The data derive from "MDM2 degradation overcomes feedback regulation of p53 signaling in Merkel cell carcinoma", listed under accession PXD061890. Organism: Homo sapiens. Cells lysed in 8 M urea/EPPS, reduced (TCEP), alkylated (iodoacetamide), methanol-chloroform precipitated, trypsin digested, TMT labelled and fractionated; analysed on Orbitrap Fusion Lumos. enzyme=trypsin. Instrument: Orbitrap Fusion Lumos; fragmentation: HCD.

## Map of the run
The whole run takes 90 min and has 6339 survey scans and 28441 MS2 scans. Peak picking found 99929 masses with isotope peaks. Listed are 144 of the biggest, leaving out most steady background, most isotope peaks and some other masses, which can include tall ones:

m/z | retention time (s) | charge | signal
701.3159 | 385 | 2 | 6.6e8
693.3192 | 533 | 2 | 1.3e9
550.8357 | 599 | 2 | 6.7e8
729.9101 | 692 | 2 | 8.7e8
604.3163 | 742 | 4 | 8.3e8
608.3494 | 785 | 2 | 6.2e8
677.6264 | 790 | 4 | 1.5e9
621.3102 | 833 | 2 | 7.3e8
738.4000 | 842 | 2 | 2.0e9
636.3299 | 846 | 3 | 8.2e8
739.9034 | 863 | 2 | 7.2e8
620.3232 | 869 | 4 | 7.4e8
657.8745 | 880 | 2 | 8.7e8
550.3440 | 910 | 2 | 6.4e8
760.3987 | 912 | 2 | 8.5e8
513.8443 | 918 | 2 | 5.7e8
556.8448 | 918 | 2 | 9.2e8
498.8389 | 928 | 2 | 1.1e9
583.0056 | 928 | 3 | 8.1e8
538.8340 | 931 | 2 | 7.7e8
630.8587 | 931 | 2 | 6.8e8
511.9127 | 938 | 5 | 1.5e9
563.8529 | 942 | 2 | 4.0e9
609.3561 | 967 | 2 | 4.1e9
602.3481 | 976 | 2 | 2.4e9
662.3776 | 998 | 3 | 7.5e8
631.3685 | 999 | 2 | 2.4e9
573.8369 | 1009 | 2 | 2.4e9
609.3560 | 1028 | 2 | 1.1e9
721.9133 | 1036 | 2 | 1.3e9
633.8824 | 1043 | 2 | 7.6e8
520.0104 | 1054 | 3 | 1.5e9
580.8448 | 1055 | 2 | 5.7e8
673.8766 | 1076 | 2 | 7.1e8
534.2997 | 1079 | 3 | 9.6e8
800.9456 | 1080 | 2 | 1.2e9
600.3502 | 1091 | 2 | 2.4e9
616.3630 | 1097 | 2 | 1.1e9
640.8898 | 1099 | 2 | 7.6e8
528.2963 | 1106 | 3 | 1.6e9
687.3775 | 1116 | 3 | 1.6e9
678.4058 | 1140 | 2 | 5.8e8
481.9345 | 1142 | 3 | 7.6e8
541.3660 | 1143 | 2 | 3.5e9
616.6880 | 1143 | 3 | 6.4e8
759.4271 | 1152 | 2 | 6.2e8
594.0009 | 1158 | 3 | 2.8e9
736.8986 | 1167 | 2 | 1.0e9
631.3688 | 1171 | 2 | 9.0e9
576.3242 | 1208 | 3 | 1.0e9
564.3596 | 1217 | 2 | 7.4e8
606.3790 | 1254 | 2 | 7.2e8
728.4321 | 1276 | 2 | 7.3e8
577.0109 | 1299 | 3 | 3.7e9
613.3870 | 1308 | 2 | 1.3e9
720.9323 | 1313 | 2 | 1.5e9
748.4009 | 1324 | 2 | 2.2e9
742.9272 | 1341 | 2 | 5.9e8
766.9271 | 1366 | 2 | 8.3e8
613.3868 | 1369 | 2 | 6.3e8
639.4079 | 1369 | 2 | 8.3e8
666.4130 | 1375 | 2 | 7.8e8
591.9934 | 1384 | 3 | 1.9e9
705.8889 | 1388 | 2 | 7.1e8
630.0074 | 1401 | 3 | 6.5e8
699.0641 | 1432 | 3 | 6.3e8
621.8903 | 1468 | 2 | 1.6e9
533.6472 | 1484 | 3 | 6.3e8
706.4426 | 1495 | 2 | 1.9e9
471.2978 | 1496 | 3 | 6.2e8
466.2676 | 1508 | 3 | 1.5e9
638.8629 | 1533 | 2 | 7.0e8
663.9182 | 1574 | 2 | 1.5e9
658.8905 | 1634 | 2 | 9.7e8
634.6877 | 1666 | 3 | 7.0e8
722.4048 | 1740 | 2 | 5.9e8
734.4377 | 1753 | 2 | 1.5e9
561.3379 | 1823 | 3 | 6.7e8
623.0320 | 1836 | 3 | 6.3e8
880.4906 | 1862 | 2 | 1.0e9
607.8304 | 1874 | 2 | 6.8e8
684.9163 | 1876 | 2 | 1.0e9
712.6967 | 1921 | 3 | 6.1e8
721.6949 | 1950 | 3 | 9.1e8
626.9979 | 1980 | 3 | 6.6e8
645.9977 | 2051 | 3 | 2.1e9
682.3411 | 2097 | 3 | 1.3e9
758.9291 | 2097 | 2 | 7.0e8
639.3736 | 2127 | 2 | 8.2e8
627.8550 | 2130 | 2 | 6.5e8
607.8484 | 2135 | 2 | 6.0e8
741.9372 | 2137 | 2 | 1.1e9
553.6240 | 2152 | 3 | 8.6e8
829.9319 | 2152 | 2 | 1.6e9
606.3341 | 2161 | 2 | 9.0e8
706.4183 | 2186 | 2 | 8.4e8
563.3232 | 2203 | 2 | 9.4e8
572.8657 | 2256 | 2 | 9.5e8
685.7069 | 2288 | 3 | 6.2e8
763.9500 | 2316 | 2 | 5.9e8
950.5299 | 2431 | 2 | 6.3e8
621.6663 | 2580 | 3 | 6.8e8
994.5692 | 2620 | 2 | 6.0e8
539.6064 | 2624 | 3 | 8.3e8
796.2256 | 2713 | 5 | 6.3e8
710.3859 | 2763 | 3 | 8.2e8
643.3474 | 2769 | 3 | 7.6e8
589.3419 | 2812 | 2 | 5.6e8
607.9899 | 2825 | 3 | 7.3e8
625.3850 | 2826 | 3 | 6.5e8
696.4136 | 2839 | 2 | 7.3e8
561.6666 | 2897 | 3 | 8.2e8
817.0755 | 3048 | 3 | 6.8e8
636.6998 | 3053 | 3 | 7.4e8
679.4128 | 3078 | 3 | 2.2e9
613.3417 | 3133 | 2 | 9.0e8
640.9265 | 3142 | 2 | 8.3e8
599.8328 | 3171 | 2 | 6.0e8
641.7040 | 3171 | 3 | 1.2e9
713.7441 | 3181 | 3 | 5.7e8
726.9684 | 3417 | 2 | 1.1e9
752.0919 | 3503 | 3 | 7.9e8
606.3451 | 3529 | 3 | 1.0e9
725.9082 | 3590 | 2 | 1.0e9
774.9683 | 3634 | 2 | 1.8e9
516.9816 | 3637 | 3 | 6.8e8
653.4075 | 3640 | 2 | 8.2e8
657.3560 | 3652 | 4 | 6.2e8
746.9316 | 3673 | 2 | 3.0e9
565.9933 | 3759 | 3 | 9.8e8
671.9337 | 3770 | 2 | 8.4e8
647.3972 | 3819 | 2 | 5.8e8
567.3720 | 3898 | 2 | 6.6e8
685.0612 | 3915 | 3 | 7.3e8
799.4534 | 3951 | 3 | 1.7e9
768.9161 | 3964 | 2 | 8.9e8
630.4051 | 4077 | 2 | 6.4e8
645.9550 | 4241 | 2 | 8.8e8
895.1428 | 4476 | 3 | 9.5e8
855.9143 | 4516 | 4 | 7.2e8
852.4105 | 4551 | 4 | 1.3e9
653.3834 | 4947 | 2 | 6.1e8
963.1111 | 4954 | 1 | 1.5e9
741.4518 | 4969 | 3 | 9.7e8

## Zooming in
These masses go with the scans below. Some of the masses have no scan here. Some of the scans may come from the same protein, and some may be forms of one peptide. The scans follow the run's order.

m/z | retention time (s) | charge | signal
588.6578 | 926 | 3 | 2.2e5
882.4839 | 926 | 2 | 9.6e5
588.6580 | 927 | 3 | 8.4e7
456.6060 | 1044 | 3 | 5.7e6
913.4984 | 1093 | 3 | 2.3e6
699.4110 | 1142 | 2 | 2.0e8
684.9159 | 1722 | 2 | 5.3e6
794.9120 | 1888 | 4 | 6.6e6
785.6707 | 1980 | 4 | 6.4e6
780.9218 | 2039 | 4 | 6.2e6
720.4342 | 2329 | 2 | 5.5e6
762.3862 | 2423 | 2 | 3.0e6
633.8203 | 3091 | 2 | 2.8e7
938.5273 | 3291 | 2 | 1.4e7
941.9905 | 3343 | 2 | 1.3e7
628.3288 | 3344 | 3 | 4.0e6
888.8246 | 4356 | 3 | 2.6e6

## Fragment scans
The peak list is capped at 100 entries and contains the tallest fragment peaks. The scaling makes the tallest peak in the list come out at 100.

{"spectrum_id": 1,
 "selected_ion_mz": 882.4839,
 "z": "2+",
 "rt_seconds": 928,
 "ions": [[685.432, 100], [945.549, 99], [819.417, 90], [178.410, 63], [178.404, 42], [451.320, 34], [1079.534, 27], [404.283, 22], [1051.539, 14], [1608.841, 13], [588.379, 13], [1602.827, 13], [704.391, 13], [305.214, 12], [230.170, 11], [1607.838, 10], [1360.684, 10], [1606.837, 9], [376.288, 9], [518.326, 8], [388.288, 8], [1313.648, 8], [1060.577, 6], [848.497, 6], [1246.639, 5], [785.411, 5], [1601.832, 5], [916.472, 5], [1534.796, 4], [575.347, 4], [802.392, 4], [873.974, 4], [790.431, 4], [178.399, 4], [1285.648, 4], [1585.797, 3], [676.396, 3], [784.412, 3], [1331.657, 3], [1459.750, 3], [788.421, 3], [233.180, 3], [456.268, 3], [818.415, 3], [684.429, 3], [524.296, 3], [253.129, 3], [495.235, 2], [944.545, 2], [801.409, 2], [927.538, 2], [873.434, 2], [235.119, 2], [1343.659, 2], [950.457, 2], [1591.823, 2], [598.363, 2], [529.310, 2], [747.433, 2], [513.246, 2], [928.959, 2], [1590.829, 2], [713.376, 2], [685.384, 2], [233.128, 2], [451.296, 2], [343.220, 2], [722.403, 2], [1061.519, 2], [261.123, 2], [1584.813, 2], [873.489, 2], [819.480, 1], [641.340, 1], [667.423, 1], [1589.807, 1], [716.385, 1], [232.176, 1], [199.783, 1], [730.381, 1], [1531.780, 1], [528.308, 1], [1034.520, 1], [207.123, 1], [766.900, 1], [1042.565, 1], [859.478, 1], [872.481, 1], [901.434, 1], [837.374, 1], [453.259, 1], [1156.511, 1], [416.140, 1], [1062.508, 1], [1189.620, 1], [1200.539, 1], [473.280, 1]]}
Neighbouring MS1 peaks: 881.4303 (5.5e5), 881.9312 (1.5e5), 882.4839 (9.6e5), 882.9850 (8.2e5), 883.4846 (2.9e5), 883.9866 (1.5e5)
Possible sequences: {"(tmtpro)-VNGEDPYPHK(tmtpro)": 0.99}
From: Lysine--tRNA ligase (KARS1, Q15046)
Ion assignments: 451.320 (y1) | 588.379 (y2) | 685.432 (y3) | 848.497 (y4) | 945.549 (y5) | 473.280 (y5(2+)) | 1060.577 (y6) | 1189.620 (y7) | 1246.639 (y8) | 1360.684 (y9) | 404.283 (b1) | 518.326 (b2) | 575.347 (b3) | 704.391 (b4) | 819.417 (b5) | 916.472 (b6) | 1079.534 (b7) | 1313.648 (b9) | 667.423 (y3-H2O) | 1042.565 (y6-H2O) | 1343.659 (y9-NH3) | 801.409 (b5-H2O) | 802.392 (b5-NH3) | 1061.519 (b7-H2O) | 1062.508 (b7-NH3) | 376.288 (a1) | 676.396 (a4) | 1051.539 (a7) | 1285.648 (a9) | 873.974 (p-NH3(2+)) | 207.123 (int PH-CO) | 233.128 (int PY-CO) | 235.119 (int PH) | 261.123 (int PY) | 416.140 (int NGED) | 495.235 (int PYPH) | 305.214 (tag ion)

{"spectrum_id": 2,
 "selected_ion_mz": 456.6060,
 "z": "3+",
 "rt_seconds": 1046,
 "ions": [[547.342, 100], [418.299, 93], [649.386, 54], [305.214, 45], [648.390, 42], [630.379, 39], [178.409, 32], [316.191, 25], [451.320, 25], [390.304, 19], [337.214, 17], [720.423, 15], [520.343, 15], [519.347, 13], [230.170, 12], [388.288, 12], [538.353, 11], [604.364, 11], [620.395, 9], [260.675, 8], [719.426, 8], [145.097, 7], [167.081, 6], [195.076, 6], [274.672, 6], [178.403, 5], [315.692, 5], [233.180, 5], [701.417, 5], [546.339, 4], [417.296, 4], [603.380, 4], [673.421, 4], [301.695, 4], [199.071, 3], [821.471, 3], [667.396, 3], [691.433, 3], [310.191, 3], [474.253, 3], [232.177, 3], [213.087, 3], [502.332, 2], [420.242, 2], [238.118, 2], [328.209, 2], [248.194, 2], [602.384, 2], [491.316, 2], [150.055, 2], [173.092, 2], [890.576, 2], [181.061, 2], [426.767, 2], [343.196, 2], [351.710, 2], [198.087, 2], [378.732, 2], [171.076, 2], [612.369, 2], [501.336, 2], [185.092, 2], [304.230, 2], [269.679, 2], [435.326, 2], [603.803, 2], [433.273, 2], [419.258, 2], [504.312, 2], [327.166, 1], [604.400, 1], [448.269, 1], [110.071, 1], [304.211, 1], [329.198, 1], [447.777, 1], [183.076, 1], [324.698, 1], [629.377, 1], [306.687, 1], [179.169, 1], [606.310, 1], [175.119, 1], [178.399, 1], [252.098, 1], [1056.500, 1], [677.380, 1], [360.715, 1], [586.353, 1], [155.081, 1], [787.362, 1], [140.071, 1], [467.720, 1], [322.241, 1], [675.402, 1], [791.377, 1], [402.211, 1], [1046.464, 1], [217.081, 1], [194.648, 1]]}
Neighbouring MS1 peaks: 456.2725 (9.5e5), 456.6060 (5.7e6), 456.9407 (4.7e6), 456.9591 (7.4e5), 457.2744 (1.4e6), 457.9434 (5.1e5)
Possible sequences: no peptide assigned

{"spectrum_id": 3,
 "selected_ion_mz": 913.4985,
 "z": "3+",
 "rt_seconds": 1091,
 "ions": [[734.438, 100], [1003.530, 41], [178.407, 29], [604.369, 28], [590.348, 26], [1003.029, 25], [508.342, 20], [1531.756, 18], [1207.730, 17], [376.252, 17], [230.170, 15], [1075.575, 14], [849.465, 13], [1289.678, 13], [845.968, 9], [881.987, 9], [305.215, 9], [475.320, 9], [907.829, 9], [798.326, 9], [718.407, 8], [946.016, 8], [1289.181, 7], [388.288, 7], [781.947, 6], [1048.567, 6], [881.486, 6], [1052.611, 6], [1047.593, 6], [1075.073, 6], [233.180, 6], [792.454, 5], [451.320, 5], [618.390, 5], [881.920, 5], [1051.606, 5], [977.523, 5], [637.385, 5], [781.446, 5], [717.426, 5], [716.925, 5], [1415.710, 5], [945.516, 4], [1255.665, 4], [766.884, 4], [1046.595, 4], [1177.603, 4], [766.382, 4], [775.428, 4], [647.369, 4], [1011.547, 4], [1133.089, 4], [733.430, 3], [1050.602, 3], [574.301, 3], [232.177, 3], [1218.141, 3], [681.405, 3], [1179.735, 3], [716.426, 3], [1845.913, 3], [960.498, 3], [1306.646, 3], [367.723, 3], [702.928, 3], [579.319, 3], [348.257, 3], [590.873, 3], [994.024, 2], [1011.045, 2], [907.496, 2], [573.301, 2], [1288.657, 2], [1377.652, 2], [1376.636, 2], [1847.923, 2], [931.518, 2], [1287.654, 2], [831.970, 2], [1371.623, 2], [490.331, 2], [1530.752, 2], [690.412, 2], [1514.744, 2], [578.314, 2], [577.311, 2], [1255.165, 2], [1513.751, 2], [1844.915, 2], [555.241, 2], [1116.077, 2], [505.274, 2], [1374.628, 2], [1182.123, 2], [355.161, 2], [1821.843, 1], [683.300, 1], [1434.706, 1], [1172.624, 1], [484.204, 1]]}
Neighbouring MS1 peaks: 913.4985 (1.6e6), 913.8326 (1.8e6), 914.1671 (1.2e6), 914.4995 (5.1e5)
Possible sequences: {"(tmtpro)-AVDGAGK(tmtpro)PGAEEAQDPEGK(tmtpro)": 0.99}
From: Chromogranin-A (CHGA, P10645)
Ion assignments: 451.320 (y1) | 508.342 (y2) | 637.385 (y3) | 734.438 (y4) | 367.723 (y4(2+)) | 849.465 (y5) | 977.523 (y6) | 1048.567 (y7) | 1177.603 (y8) | 1306.646 (y9) | 1434.706 (y11) | 1531.756 (y12) | 766.382 (y12(2+)) | 1011.045 (y14(2+)) | 1075.073 (y16(2+)) | 1182.123 (y18(2+)) | 376.252 (b1) | 475.320 (b2) | 590.348 (b3) | 647.369 (b4) | 718.407 (b5) | 775.428 (b6) | 1207.730 (b7) | 604.369 (b7(2+)) | 681.405 (b9(2+)) | 716.925 (b10(2+)) | 781.446 (b11(2+)) | 845.968 (b12(2+)) | 881.486 (b13(2+)) | 945.516 (b14(2+)) | 1003.029 (b15(2+)) | 1116.077 (b17(2+)) | 490.331 (y2-H2O) | 716.426 (y4-H2O) | 960.498 (y6-NH3) | 1513.751 (y12-H2O) | 1514.744 (y12-NH3) | 994.024 (b15-H2O(2+)) | 348.257 (a1) | 690.412 (a5) | 1179.735 (a7) | 907.496 (p-H2O(3+)) | 907.829 (p-NH3(3+)) | 355.161 (int PGAE) | 484.204 (int PGAEE) | 555.241 (int PGAEEA) | 618.390 (int GAGK(tmtpro)) | 305.215 (tag ion) | 717.426 (b10(2+) iso1) | 766.884 (y12(2+) iso1) | 781.947 (b11(2+) iso1) | 881.987 (b13(2+) iso1) | 946.016 (b14(2+) iso1) | 1003.530 (b15(2+) iso1) | 1011.547 (y14(2+) iso1) | 1075.575 (y16(2+) iso1)

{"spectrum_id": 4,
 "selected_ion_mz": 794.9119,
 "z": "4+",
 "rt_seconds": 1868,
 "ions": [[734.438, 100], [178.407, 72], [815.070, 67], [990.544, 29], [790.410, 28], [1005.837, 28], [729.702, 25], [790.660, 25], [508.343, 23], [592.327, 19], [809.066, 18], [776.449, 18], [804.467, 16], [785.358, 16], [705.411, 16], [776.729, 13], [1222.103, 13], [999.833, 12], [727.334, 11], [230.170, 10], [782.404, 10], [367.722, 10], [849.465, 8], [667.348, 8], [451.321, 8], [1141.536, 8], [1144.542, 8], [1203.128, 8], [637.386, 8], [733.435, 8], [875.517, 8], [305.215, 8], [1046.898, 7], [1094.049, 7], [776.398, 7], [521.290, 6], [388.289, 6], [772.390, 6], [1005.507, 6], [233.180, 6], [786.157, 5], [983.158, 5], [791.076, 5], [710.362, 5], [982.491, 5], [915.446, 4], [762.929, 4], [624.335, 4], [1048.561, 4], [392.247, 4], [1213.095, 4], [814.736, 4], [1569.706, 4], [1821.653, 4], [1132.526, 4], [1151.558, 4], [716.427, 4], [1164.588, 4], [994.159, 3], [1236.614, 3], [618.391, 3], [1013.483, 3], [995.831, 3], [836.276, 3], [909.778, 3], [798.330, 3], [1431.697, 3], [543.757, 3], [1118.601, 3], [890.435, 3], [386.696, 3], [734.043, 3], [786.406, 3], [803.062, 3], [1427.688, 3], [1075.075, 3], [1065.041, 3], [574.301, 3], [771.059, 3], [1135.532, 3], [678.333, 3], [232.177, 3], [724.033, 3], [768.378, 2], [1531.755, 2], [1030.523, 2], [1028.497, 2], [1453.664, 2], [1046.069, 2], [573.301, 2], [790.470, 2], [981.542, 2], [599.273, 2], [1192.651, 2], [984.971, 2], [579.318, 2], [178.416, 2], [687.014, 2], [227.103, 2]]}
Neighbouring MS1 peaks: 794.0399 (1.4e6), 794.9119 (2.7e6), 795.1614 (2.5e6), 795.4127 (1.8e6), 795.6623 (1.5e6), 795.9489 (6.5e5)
Against scan 3, the neutral mass is about 438.14 Da heavier. Shared peaks include scan 3's y1, y2, y3, y4, y4(2+), y5 and y7. Shifted by that mass, divided by the ion's charge: scan 3's b12(2+) to 1065.041 (b16(2+) here), b14(2+) to 1164.588 (b18(2+) here), b15(2+) to 1222.103 (b19(2+) here).
Possible sequences: {"(tmtpro)-SEALAVDGAGK(tmtpro)PGAEEAQDPEGK(tmtpro) + a calcium ion in place of two protons (+37.947 Da) (site open)": 0.90}
From: Chromogranin-A (CHGA, P10645)
Ion assignments: 451.321 (y1) | 508.343 (y2) | 637.386 (y3) | 734.438 (y4) | 367.722 (y4(2+)) | 849.465 (y5) | 1048.561 (y7) | 1569.706 (y12) | 785.358 (y12(2+)) | 687.014 (y14(3+)) | 1094.049 (y16(2+)) | 729.702 (y16(3+)) | 1151.558 (y17(2+)) | 1236.614 (y19(2+)) | 392.247 (b1) | 521.290 (b2) | 592.327 (b3) | 705.411 (b4) | 776.449 (b5) | 875.517 (b6) | 990.544 (b7) | 1118.601 (b9) | 804.467 (b11(2+)) | 981.542 (b15(2+)) | 1065.041 (b16(2+)) | 1164.588 (b18(2+)) | 1222.103 (b19(2+)) | 716.427 (y4-H2O) | 599.273 (y8-H2O(2+)) | 1213.095 (b19-H2O(2+)) | 790.410 (p-H2O(4+)) | 790.660 (p-NH3(4+)) | 227.103 (int PE) | 618.391 (int GAGK(tmtpro)) | 305.215 (tag ion)

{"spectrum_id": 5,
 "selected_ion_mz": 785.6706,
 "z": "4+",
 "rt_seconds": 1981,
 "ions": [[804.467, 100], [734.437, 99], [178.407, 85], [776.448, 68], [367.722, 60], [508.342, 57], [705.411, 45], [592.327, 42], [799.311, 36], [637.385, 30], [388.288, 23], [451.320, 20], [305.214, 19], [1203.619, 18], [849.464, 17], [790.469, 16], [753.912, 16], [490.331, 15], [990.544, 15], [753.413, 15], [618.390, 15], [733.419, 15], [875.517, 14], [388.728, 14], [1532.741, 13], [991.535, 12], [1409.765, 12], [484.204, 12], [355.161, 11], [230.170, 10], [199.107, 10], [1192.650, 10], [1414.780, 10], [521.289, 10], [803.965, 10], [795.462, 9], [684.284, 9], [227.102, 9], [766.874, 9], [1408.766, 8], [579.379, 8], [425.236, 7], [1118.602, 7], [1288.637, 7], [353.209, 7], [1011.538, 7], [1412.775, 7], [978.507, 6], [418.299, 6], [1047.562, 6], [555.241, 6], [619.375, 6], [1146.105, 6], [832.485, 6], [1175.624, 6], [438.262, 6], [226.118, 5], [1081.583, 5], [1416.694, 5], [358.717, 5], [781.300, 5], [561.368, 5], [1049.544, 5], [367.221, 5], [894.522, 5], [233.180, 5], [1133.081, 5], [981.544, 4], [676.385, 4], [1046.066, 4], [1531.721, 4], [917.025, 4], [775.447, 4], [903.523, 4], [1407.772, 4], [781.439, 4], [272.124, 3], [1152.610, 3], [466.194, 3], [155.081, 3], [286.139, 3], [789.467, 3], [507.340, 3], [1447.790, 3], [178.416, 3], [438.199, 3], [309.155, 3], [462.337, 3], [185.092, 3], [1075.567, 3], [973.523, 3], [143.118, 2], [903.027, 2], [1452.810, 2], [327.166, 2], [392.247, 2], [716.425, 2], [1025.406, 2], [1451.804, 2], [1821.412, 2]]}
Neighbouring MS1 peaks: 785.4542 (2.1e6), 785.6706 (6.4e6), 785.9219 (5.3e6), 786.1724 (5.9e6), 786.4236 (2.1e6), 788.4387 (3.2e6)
Compared with scan 4, the neutral mass is about 36.97 Da lighter. Shared peaks include scan 4's b11(2+), b15(2+), y1, y2, y3, y4, y4(2+) and y5. Moved by the same mass, divided by the ion's charge: scan 4's b18(2+) to 1146.105, b19(2+) to 1203.619, y12 to 1532.741, y12(2+) to 766.874, y16(2+) to 1075.567.
Possible sequences: {"(tmtpro)-SEALAVDGAGK(tmtpro)PGAEEAQ(deam)DPEGK(tmtpro)": 0.99}
From: Chromogranin-A (CHGA, P10645)
Ion assignments: 451.320 (y1) | 508.342 (y2) | 637.385 (y3) | 734.437 (y4) | 367.722 (y4(2+)) | 849.464 (y5) | 425.236 (y5(2+)) | 978.507 (y6) | 1049.544 (y7) | 1532.741 (y12) | 766.874 (y12(2+)) | 1011.538 (y14(2+)) | 1075.567 (y16(2+)) | 1133.081 (y17(2+)) | 392.247 (b1) | 521.289 (b2) | 592.327 (b3) | 705.411 (b4) | 776.448 (b5) | 875.517 (b6) | 990.544 (b7) | 1047.562 (b8) | 1118.602 (b9) | 1175.624 (b10) | 804.467 (b11(2+)) | 917.025 (b14(2+)) | 981.544 (b15(2+)) | 1046.066 (b16(2+)) | 1081.583 (b17(2+)) | 1146.105 (b18(2+)) | 1203.619 (b19(2+)) | 490.331 (y2-H2O) | 619.375 (y3-H2O) | 716.425 (y4-H2O) | 358.717 (y4-H2O(2+)) | 795.462 (b11-H2O(2+)) | 155.081 (int PG) | 199.107 (int PE-CO) | 226.118 (int PGA) | 227.102 (int PE) | 272.124 (int VDG) | 286.139 (int AVD) | 355.161 (int PGAE) | 484.204 (int PGAEE) | 555.241 (int PGAEEA) | 561.368 (int AGK(tmtpro)) | 618.390 (int GAGK(tmtpro)) | 305.214 (tag ion)

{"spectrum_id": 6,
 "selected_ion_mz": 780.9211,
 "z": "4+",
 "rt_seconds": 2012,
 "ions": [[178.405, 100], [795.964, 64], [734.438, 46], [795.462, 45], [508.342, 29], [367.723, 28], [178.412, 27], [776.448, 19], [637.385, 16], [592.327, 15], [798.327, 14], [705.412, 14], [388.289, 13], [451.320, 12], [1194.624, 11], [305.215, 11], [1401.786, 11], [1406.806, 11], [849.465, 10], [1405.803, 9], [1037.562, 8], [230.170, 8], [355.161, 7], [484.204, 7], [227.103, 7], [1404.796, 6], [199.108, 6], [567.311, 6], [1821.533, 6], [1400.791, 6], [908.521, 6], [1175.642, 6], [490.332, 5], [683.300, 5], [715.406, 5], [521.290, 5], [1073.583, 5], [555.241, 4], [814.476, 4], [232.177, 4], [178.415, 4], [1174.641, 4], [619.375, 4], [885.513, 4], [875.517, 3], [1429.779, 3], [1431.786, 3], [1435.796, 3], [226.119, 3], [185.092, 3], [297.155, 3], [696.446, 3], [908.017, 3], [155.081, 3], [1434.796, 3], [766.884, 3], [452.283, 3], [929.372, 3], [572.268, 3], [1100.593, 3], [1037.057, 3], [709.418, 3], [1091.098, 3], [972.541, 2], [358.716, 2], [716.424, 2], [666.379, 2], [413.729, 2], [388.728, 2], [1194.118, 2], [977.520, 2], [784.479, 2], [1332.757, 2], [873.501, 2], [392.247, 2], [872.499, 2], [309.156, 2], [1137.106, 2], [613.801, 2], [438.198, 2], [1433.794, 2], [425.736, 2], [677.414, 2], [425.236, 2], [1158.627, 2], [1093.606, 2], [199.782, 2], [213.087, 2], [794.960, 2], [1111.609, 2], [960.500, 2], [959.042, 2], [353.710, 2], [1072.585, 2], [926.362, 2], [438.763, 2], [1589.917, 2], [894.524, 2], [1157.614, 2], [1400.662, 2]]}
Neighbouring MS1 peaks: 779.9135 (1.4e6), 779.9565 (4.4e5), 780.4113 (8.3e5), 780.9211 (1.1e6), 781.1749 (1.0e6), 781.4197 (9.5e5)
Compared with scan 5, the neutral mass is about 19.00 Da lighter. The peaks in common include that scan's b6, y1, y2, y3, y4, y4(2+), y5 and y5(2+). Shifted by that mass, divided by the ion's charge: scan 5's b19(2+) to 1194.118.
Possible sequences: {"(tmtpro)-SEALAVD(-h2o)GAGK(tmtpro)PGAEEAQDPEGK(tmtpro)": 0.80}
From: Chromogranin-A (CHGA, P10645), if the peptide is right
Ion assignments: 451.320 (y1) | 508.342 (y2) | 637.385 (y3) | 734.438 (y4) | 367.723 (y4(2+)) | 849.465 (y5) | 425.236 (y5(2+)) | 977.520 (y6) | 392.247 (b1) | 521.290 (b2) | 592.327 (b3) | 705.412 (b4) | 776.448 (b5) | 875.517 (b6) | 972.541 (b7) | 1100.593 (b9) | 1157.614 (b10) | 1589.917 (b11) | 795.462 (b11(2+)) | 872.499 (b13(2+)) | 908.017 (b14(2+)) | 1037.057 (b16(2+)) | 1072.585 (b17(2+)) | 1194.118 (b19(2+)) | 490.332 (y2-H2O) | 619.375 (y3-H2O) | 716.424 (y4-H2O) | 358.716 (y4-H2O(2+)) | 960.500 (y6-NH3) | 1037.562 (y15-H2O(2+)) | 677.414 (a4) | 226.119 (int PGA) | 355.161 (int PGAE) | 484.204 (int PGAEE) | 555.241 (int PGAEEA) | 305.215 (tag ion) | 425.736 (y5(2+) iso1) | 795.964 (b11(2+) iso1) | 908.521 (b14(2+) iso1) | 1158.627 (b10 iso1)

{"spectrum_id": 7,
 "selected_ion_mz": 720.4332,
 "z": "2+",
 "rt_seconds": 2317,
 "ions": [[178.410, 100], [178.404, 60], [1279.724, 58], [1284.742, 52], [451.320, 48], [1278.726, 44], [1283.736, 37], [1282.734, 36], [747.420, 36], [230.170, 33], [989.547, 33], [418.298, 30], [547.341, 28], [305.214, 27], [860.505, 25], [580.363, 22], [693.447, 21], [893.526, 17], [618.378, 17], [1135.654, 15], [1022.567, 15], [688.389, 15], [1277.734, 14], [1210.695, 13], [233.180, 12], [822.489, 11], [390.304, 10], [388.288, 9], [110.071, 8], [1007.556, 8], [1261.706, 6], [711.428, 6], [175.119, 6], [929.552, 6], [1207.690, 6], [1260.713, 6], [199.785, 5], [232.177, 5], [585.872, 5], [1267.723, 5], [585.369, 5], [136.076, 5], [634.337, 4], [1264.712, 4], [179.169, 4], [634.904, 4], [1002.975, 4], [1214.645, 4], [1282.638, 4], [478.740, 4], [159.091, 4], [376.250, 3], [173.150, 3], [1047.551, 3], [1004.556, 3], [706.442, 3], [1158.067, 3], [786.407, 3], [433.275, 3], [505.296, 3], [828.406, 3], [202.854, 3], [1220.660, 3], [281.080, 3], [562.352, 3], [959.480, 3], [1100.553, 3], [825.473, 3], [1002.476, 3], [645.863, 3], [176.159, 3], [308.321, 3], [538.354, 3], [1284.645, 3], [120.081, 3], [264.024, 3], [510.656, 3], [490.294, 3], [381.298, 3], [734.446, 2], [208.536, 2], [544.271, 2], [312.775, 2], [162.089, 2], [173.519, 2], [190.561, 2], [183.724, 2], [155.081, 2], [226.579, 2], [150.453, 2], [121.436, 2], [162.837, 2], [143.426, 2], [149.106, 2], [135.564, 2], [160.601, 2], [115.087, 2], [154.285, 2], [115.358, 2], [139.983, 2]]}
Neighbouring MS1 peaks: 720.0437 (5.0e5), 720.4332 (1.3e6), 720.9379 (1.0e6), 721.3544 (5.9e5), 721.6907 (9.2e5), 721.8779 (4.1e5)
Possible sequences: {"(tmtpro)-LEAELEK(tmtpro)": 0.60, "(tmtpro)-IEAELEK(tmtpro)": 0.40}
Mass alone cannot separate the I and L versions.
From: Chromogranin-A (CHGA, P10645) (or a close relative)
Ion assignments (first sequence): 451.320 (y1) | 580.363 (y2) | 693.447 (y3) | 822.489 (y4) | 893.526 (y5) | 1022.567 (y6) | 418.298 (b1) | 547.341 (b2) | 618.378 (b3) | 747.420 (b4) | 860.505 (b5) | 989.547 (b6) | 562.352 (y2-H2O) | 1004.556 (y6-H2O) | 390.304 (a1) | 711.428 (p-H2O(2+)) | 305.214 (tag ion)

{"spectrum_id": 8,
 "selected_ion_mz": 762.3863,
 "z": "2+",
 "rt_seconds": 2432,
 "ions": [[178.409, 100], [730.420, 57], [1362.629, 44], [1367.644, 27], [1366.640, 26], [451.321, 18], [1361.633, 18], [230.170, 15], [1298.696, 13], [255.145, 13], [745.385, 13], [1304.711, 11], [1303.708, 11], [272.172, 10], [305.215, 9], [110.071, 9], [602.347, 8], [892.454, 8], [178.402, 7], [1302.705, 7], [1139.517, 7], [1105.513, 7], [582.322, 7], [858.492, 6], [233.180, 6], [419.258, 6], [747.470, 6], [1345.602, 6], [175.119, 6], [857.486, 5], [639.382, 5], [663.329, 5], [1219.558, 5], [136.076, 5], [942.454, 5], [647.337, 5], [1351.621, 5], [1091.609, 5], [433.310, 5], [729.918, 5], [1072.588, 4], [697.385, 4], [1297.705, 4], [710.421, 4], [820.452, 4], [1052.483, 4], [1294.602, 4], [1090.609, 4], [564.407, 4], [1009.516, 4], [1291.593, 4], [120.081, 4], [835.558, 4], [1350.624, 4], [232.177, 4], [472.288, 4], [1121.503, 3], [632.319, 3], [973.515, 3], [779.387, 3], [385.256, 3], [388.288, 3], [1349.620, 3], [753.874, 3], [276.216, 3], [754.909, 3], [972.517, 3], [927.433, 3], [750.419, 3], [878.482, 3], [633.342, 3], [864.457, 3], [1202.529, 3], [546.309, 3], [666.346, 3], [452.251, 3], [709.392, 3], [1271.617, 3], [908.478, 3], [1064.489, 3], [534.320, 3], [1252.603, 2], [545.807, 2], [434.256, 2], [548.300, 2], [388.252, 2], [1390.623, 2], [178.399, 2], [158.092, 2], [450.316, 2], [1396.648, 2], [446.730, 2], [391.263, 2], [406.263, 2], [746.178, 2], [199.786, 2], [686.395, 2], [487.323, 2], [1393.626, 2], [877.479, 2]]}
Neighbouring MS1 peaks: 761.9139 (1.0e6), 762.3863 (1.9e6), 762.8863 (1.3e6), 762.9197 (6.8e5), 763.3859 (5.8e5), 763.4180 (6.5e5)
Possible sequences: {"(tmtpro)-NYYFC(cam)SLPR": 0.99}
From: Serine protease FAM111B (FAM111B, Q6SJ93)
Ion assignments: 175.119 (y1) | 272.172 (y2) | 385.256 (y3) | 472.288 (y4) | 632.319 (y5) | 779.387 (y6) | 942.454 (y7) | 1105.513 (y8) | 419.258 (b1) | 582.322 (b2) | 745.385 (b3) | 892.454 (b4) | 1052.483 (b5) | 1139.517 (b6) | 1252.603 (b7) | 158.092 (y1-NH3) | 255.145 (y2-NH3) | 1121.503 (b6-H2O) | 391.263 (a1) | 864.457 (a4) | 753.874 (p-NH3(2+)) | 120.081 (imm. F) | 136.076 (imm. Y) | 305.215 (tag ion)

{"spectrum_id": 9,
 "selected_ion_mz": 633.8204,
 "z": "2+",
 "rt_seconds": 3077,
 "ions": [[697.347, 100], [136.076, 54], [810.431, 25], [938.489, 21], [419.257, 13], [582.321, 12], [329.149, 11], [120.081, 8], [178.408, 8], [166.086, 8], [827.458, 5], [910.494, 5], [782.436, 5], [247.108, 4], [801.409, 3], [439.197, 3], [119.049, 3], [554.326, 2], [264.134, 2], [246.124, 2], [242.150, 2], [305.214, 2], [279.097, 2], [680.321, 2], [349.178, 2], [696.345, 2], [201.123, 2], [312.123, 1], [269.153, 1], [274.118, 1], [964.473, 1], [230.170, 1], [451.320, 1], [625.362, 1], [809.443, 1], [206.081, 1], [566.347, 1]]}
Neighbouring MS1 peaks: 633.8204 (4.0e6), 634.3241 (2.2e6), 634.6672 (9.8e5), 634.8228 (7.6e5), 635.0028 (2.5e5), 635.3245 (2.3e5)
Possible sequences: {"(tmtpro)-NYDIQYF": 0.99}
From: Arginase-2, mitochondrial (ARG2, P78540)
Ion assignments: 166.086 (y1) | 329.149 (y2) | 419.257 (b1) | 582.321 (b2) | 697.347 (b3) | 810.431 (b4) | 938.489 (b5) | 439.197 (y3-H2O) | 680.321 (b3-NH3) | 554.326 (a2) | 782.436 (a4) | 910.494 (a5) | 242.150 (int IQ) | 279.097 (int YD) | 120.081 (imm. F) | 136.076 (imm. Y) | 305.214 (tag ion)

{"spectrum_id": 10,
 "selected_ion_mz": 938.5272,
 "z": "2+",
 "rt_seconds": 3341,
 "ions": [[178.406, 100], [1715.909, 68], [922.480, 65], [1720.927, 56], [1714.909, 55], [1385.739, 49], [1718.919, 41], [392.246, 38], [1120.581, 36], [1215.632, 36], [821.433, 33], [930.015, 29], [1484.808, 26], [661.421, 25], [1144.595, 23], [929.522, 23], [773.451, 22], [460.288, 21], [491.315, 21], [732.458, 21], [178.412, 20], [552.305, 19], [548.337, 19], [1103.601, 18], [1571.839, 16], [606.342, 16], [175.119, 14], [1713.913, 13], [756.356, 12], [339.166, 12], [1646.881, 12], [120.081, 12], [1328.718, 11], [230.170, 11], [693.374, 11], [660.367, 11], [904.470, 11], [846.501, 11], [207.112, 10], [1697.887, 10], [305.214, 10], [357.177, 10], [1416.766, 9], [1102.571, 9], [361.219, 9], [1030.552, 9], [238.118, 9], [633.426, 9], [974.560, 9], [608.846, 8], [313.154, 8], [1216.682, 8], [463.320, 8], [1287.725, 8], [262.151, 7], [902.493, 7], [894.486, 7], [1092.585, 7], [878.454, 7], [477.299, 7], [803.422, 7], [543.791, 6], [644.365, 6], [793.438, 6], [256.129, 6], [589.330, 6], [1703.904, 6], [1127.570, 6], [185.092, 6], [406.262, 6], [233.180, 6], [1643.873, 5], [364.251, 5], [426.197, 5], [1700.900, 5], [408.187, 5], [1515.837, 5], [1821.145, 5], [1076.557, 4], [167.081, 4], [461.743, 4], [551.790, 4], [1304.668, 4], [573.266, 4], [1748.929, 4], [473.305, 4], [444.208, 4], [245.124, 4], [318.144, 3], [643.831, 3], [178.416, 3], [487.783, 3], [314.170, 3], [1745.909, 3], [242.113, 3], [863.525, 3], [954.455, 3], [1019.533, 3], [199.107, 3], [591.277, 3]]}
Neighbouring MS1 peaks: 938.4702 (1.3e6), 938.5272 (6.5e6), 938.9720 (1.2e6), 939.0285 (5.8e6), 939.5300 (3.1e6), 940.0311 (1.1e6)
Possible sequences: {"(tmtpro)-SVGLANQELAEVVSR": 0.99}
From: Arginase-2, mitochondrial (ARG2, P78540)
Ion assignments: 175.119 (y1) | 262.151 (y2) | 361.219 (y3) | 460.288 (y4) | 589.330 (y5) | 660.367 (y6) | 773.451 (y7) | 902.493 (y8) | 1030.552 (y9) | 1144.595 (y10) | 1215.632 (y11) | 1328.718 (y12) | 1385.739 (y13) | 693.374 (y13(2+)) | 1484.808 (y14) | 392.246 (b1) | 491.315 (b2) | 548.337 (b3) | 661.421 (b4) | 732.458 (b5) | 846.501 (b6) | 974.560 (b7) | 1103.601 (b8) | 1216.682 (b9) | 1287.725 (b10) | 1416.766 (b11) | 1515.837 (b12) | 245.124 (y2-NH3) | 1127.570 (y10-NH3) | 473.305 (b2-H2O) | 364.251 (a1) | 463.320 (a2) | 633.426 (a4) | 929.522 (p-H2O(2+)) | 930.015 (p-NH3(2+)) | 314.170 (int ELA) | 305.214 (tag ion)

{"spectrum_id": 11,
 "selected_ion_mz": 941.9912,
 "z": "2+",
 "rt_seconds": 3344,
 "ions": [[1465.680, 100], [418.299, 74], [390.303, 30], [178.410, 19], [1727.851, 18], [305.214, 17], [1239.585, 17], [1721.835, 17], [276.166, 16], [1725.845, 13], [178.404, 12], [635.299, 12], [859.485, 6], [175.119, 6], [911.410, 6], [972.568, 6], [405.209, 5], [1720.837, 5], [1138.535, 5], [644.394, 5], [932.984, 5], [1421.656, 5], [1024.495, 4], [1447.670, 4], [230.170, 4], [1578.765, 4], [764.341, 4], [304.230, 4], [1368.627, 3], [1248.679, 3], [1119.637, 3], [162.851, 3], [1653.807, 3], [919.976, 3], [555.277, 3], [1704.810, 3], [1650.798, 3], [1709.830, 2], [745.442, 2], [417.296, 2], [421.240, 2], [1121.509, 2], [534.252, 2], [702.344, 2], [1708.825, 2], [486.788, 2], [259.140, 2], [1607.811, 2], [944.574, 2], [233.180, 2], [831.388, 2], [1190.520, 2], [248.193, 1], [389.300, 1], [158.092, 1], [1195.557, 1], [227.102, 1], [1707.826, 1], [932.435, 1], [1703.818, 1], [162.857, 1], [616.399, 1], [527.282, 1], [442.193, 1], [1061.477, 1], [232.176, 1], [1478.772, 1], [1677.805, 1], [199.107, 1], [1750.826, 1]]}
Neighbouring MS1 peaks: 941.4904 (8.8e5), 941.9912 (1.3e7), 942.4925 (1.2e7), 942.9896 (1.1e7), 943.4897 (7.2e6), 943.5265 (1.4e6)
Possible sequences: {"(tmtpro)-LPETNLFETEETR": 0.99}
From: Lysine--tRNA ligase (KARS1, Q15046)
Ion assignments: 175.119 (y1) | 276.166 (y2) | 405.209 (y3) | 534.252 (y4) | 635.299 (y5) | 764.341 (y6) | 911.410 (y7) | 1024.495 (y8) | 1138.535 (y9) | 1239.585 (y10) | 1368.627 (y11) | 1465.680 (y12) | 418.299 (b1) | 644.394 (b3) | 745.442 (b4) | 859.485 (b5) | 972.568 (b6) | 1119.637 (b7) | 1248.679 (b8) | 1478.772 (b10) | 1607.811 (b11) | 158.092 (y1-NH3) | 259.140 (y2-NH3) | 1121.509 (y9-NH3) | 1447.670 (y12-H2O) | 390.303 (a1) | 616.399 (a3) | 944.574 (a6) | 932.984 (p-H2O(2+)) | 199.107 (int PE-CO) | 227.102 (int PE) | 442.193 (int PETN) | 555.277 (int PETNL) | 702.344 (int PETNLF) | 305.214 (tag ion)

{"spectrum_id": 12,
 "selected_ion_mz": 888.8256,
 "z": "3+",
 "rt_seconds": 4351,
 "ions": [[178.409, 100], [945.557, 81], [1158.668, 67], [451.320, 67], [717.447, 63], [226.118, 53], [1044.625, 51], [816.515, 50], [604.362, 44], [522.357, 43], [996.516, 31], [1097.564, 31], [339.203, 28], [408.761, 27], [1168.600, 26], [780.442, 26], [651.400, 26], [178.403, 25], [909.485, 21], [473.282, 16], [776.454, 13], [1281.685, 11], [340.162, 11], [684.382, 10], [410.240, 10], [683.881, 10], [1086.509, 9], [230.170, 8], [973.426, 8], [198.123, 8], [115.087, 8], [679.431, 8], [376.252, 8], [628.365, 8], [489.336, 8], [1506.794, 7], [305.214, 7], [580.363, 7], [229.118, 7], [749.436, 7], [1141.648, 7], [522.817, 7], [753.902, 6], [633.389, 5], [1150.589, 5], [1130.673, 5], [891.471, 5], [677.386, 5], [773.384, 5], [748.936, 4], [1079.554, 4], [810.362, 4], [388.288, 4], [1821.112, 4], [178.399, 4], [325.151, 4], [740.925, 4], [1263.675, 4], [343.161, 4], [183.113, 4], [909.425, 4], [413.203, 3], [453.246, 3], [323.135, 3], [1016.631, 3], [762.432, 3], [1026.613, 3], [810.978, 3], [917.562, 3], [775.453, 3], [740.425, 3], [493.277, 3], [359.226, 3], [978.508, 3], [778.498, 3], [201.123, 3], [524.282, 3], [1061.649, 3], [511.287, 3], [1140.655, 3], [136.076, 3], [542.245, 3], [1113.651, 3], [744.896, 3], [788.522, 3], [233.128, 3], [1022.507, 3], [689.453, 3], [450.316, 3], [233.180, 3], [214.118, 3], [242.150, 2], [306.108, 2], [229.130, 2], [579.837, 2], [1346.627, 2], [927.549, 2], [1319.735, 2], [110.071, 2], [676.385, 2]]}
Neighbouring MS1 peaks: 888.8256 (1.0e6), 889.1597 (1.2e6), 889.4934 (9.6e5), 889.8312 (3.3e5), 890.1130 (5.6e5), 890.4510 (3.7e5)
Possible sequences: {"(tmtpro)-ALDLVEVNPQLATSEEEAK(tmtpro)": 0.99}
From: Arginase-2, mitochondrial (ARG2, P78540)
Ion assignments: 451.320 (y1) | 522.357 (y2) | 651.400 (y3) | 780.442 (y4) | 909.485 (y5) | 996.516 (y6) | 1097.564 (y7) | 1168.600 (y8) | 1281.685 (y9) | 1506.794 (y11) | 753.902 (y11(2+)) | 376.252 (b1) | 489.336 (b2) | 604.362 (b3) | 717.447 (b4) | 816.515 (b5) | 945.557 (b6) | 1044.625 (b7) | 1158.668 (b8) | 633.389 (y3-H2O) | 762.432 (y4-H2O) | 891.471 (y5-H2O) | 978.508 (y6-H2O) | 1079.554 (y7-H2O) | 1150.589 (y8-H2O) | 1263.675 (y9-H2O) | 744.896 (y11-H2O(2+)) | 927.549 (b6-H2O) | 1026.613 (b7-H2O) | 1140.655 (b8-H2O) | 1141.648 (b8-NH3) | 689.453 (a4) | 788.522 (a5) | 917.562 (a6) | 1016.631 (a7) | 1130.673 (a8) | 198.123 (int PQ-CO) | 201.123 (int LD-CO) | 214.118 (int VN) | 226.118 (int PQ) | 229.118 (int LD) | 242.150 (int QL) | 325.151 (int EVN-H2O) | 339.203 (int PQL) | 340.162 (int NPQ) | 343.161 (int EVN) | 410.240 (int PQLA) | 453.246 (int NPQL) | 511.287 (int PQLAT) | 305.214 (tag ion)

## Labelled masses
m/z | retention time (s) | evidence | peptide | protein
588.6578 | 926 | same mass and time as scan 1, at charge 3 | (tmtpro)-VNGEDPYPHK(tmtpro) | KARS1
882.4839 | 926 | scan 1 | (tmtpro)-VNGEDPYPHK(tmtpro) | KARS1
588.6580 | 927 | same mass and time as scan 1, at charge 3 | (tmtpro)-VNGEDPYPHK(tmtpro) | KARS1
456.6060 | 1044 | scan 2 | unknown | -
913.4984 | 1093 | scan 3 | (tmtpro)-AVDGAGK(tmtpro)PGAEEAQDPEGK(tmtpro) | CHGA
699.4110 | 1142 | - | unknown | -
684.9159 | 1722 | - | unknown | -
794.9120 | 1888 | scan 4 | (tmtpro)-SEALAVDGAGK(tmtpro)PGAEEAQDPEGK(tmtpro), carrying a calcium ion in place of two protons (+37.947 Da) at an undetermined site | CHGA
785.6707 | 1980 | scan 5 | (tmtpro)-SEALAVDGAGK(tmtpro)PGAEEAQ(deam)DPEGK(tmtpro) | CHGA
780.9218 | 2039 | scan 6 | (tmtpro)-SEALAVD(-h2o)GAGK(tmtpro)PGAEEAQDPEGK(tmtpro) (uncertain) | CHGA, if the peptide is right
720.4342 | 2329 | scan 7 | (tmtpro)-LEAELEK(tmtpro) (I or L uncertain) | CHGA (or a close relative)
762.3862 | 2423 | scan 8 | (tmtpro)-NYYFC(cam)SLPR | FAM111B
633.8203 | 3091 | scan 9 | (tmtpro)-NYDIQYF | ARG2
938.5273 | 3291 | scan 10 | (tmtpro)-SVGLANQELAEVVSR | ARG2
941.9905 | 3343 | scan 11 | (tmtpro)-LPETNLFETEETR | KARS1
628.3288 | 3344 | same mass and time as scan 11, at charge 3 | (tmtpro)-LPETNLFETEETR | KARS1
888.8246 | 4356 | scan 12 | (tmtpro)-ALDLVEVNPQLATSEEEAK(tmtpro) | ARG2

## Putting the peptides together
- Scans 1 and 11: 2 peptides of Lysine--tRNA ligase (KARS1, Q15046). These scans cover residues 89-98 and 408-420 of its 597 residues.
- Scans 3, 4, 5 and 7: 3 peptides of Chromogranin-A (CHGA, P10645). These scans cover residues 272-294 and 440-446 of its 457 residues. 1 of the peptides could also come from a close relative. Scan 6 may belong here too.
- Scans 9, 10 and 12: 3 peptides of Arginase-2, mitochondrial (ARG2, P78540). These scans cover residues 91-105, 211-217 and 291-309 of its 354 residues.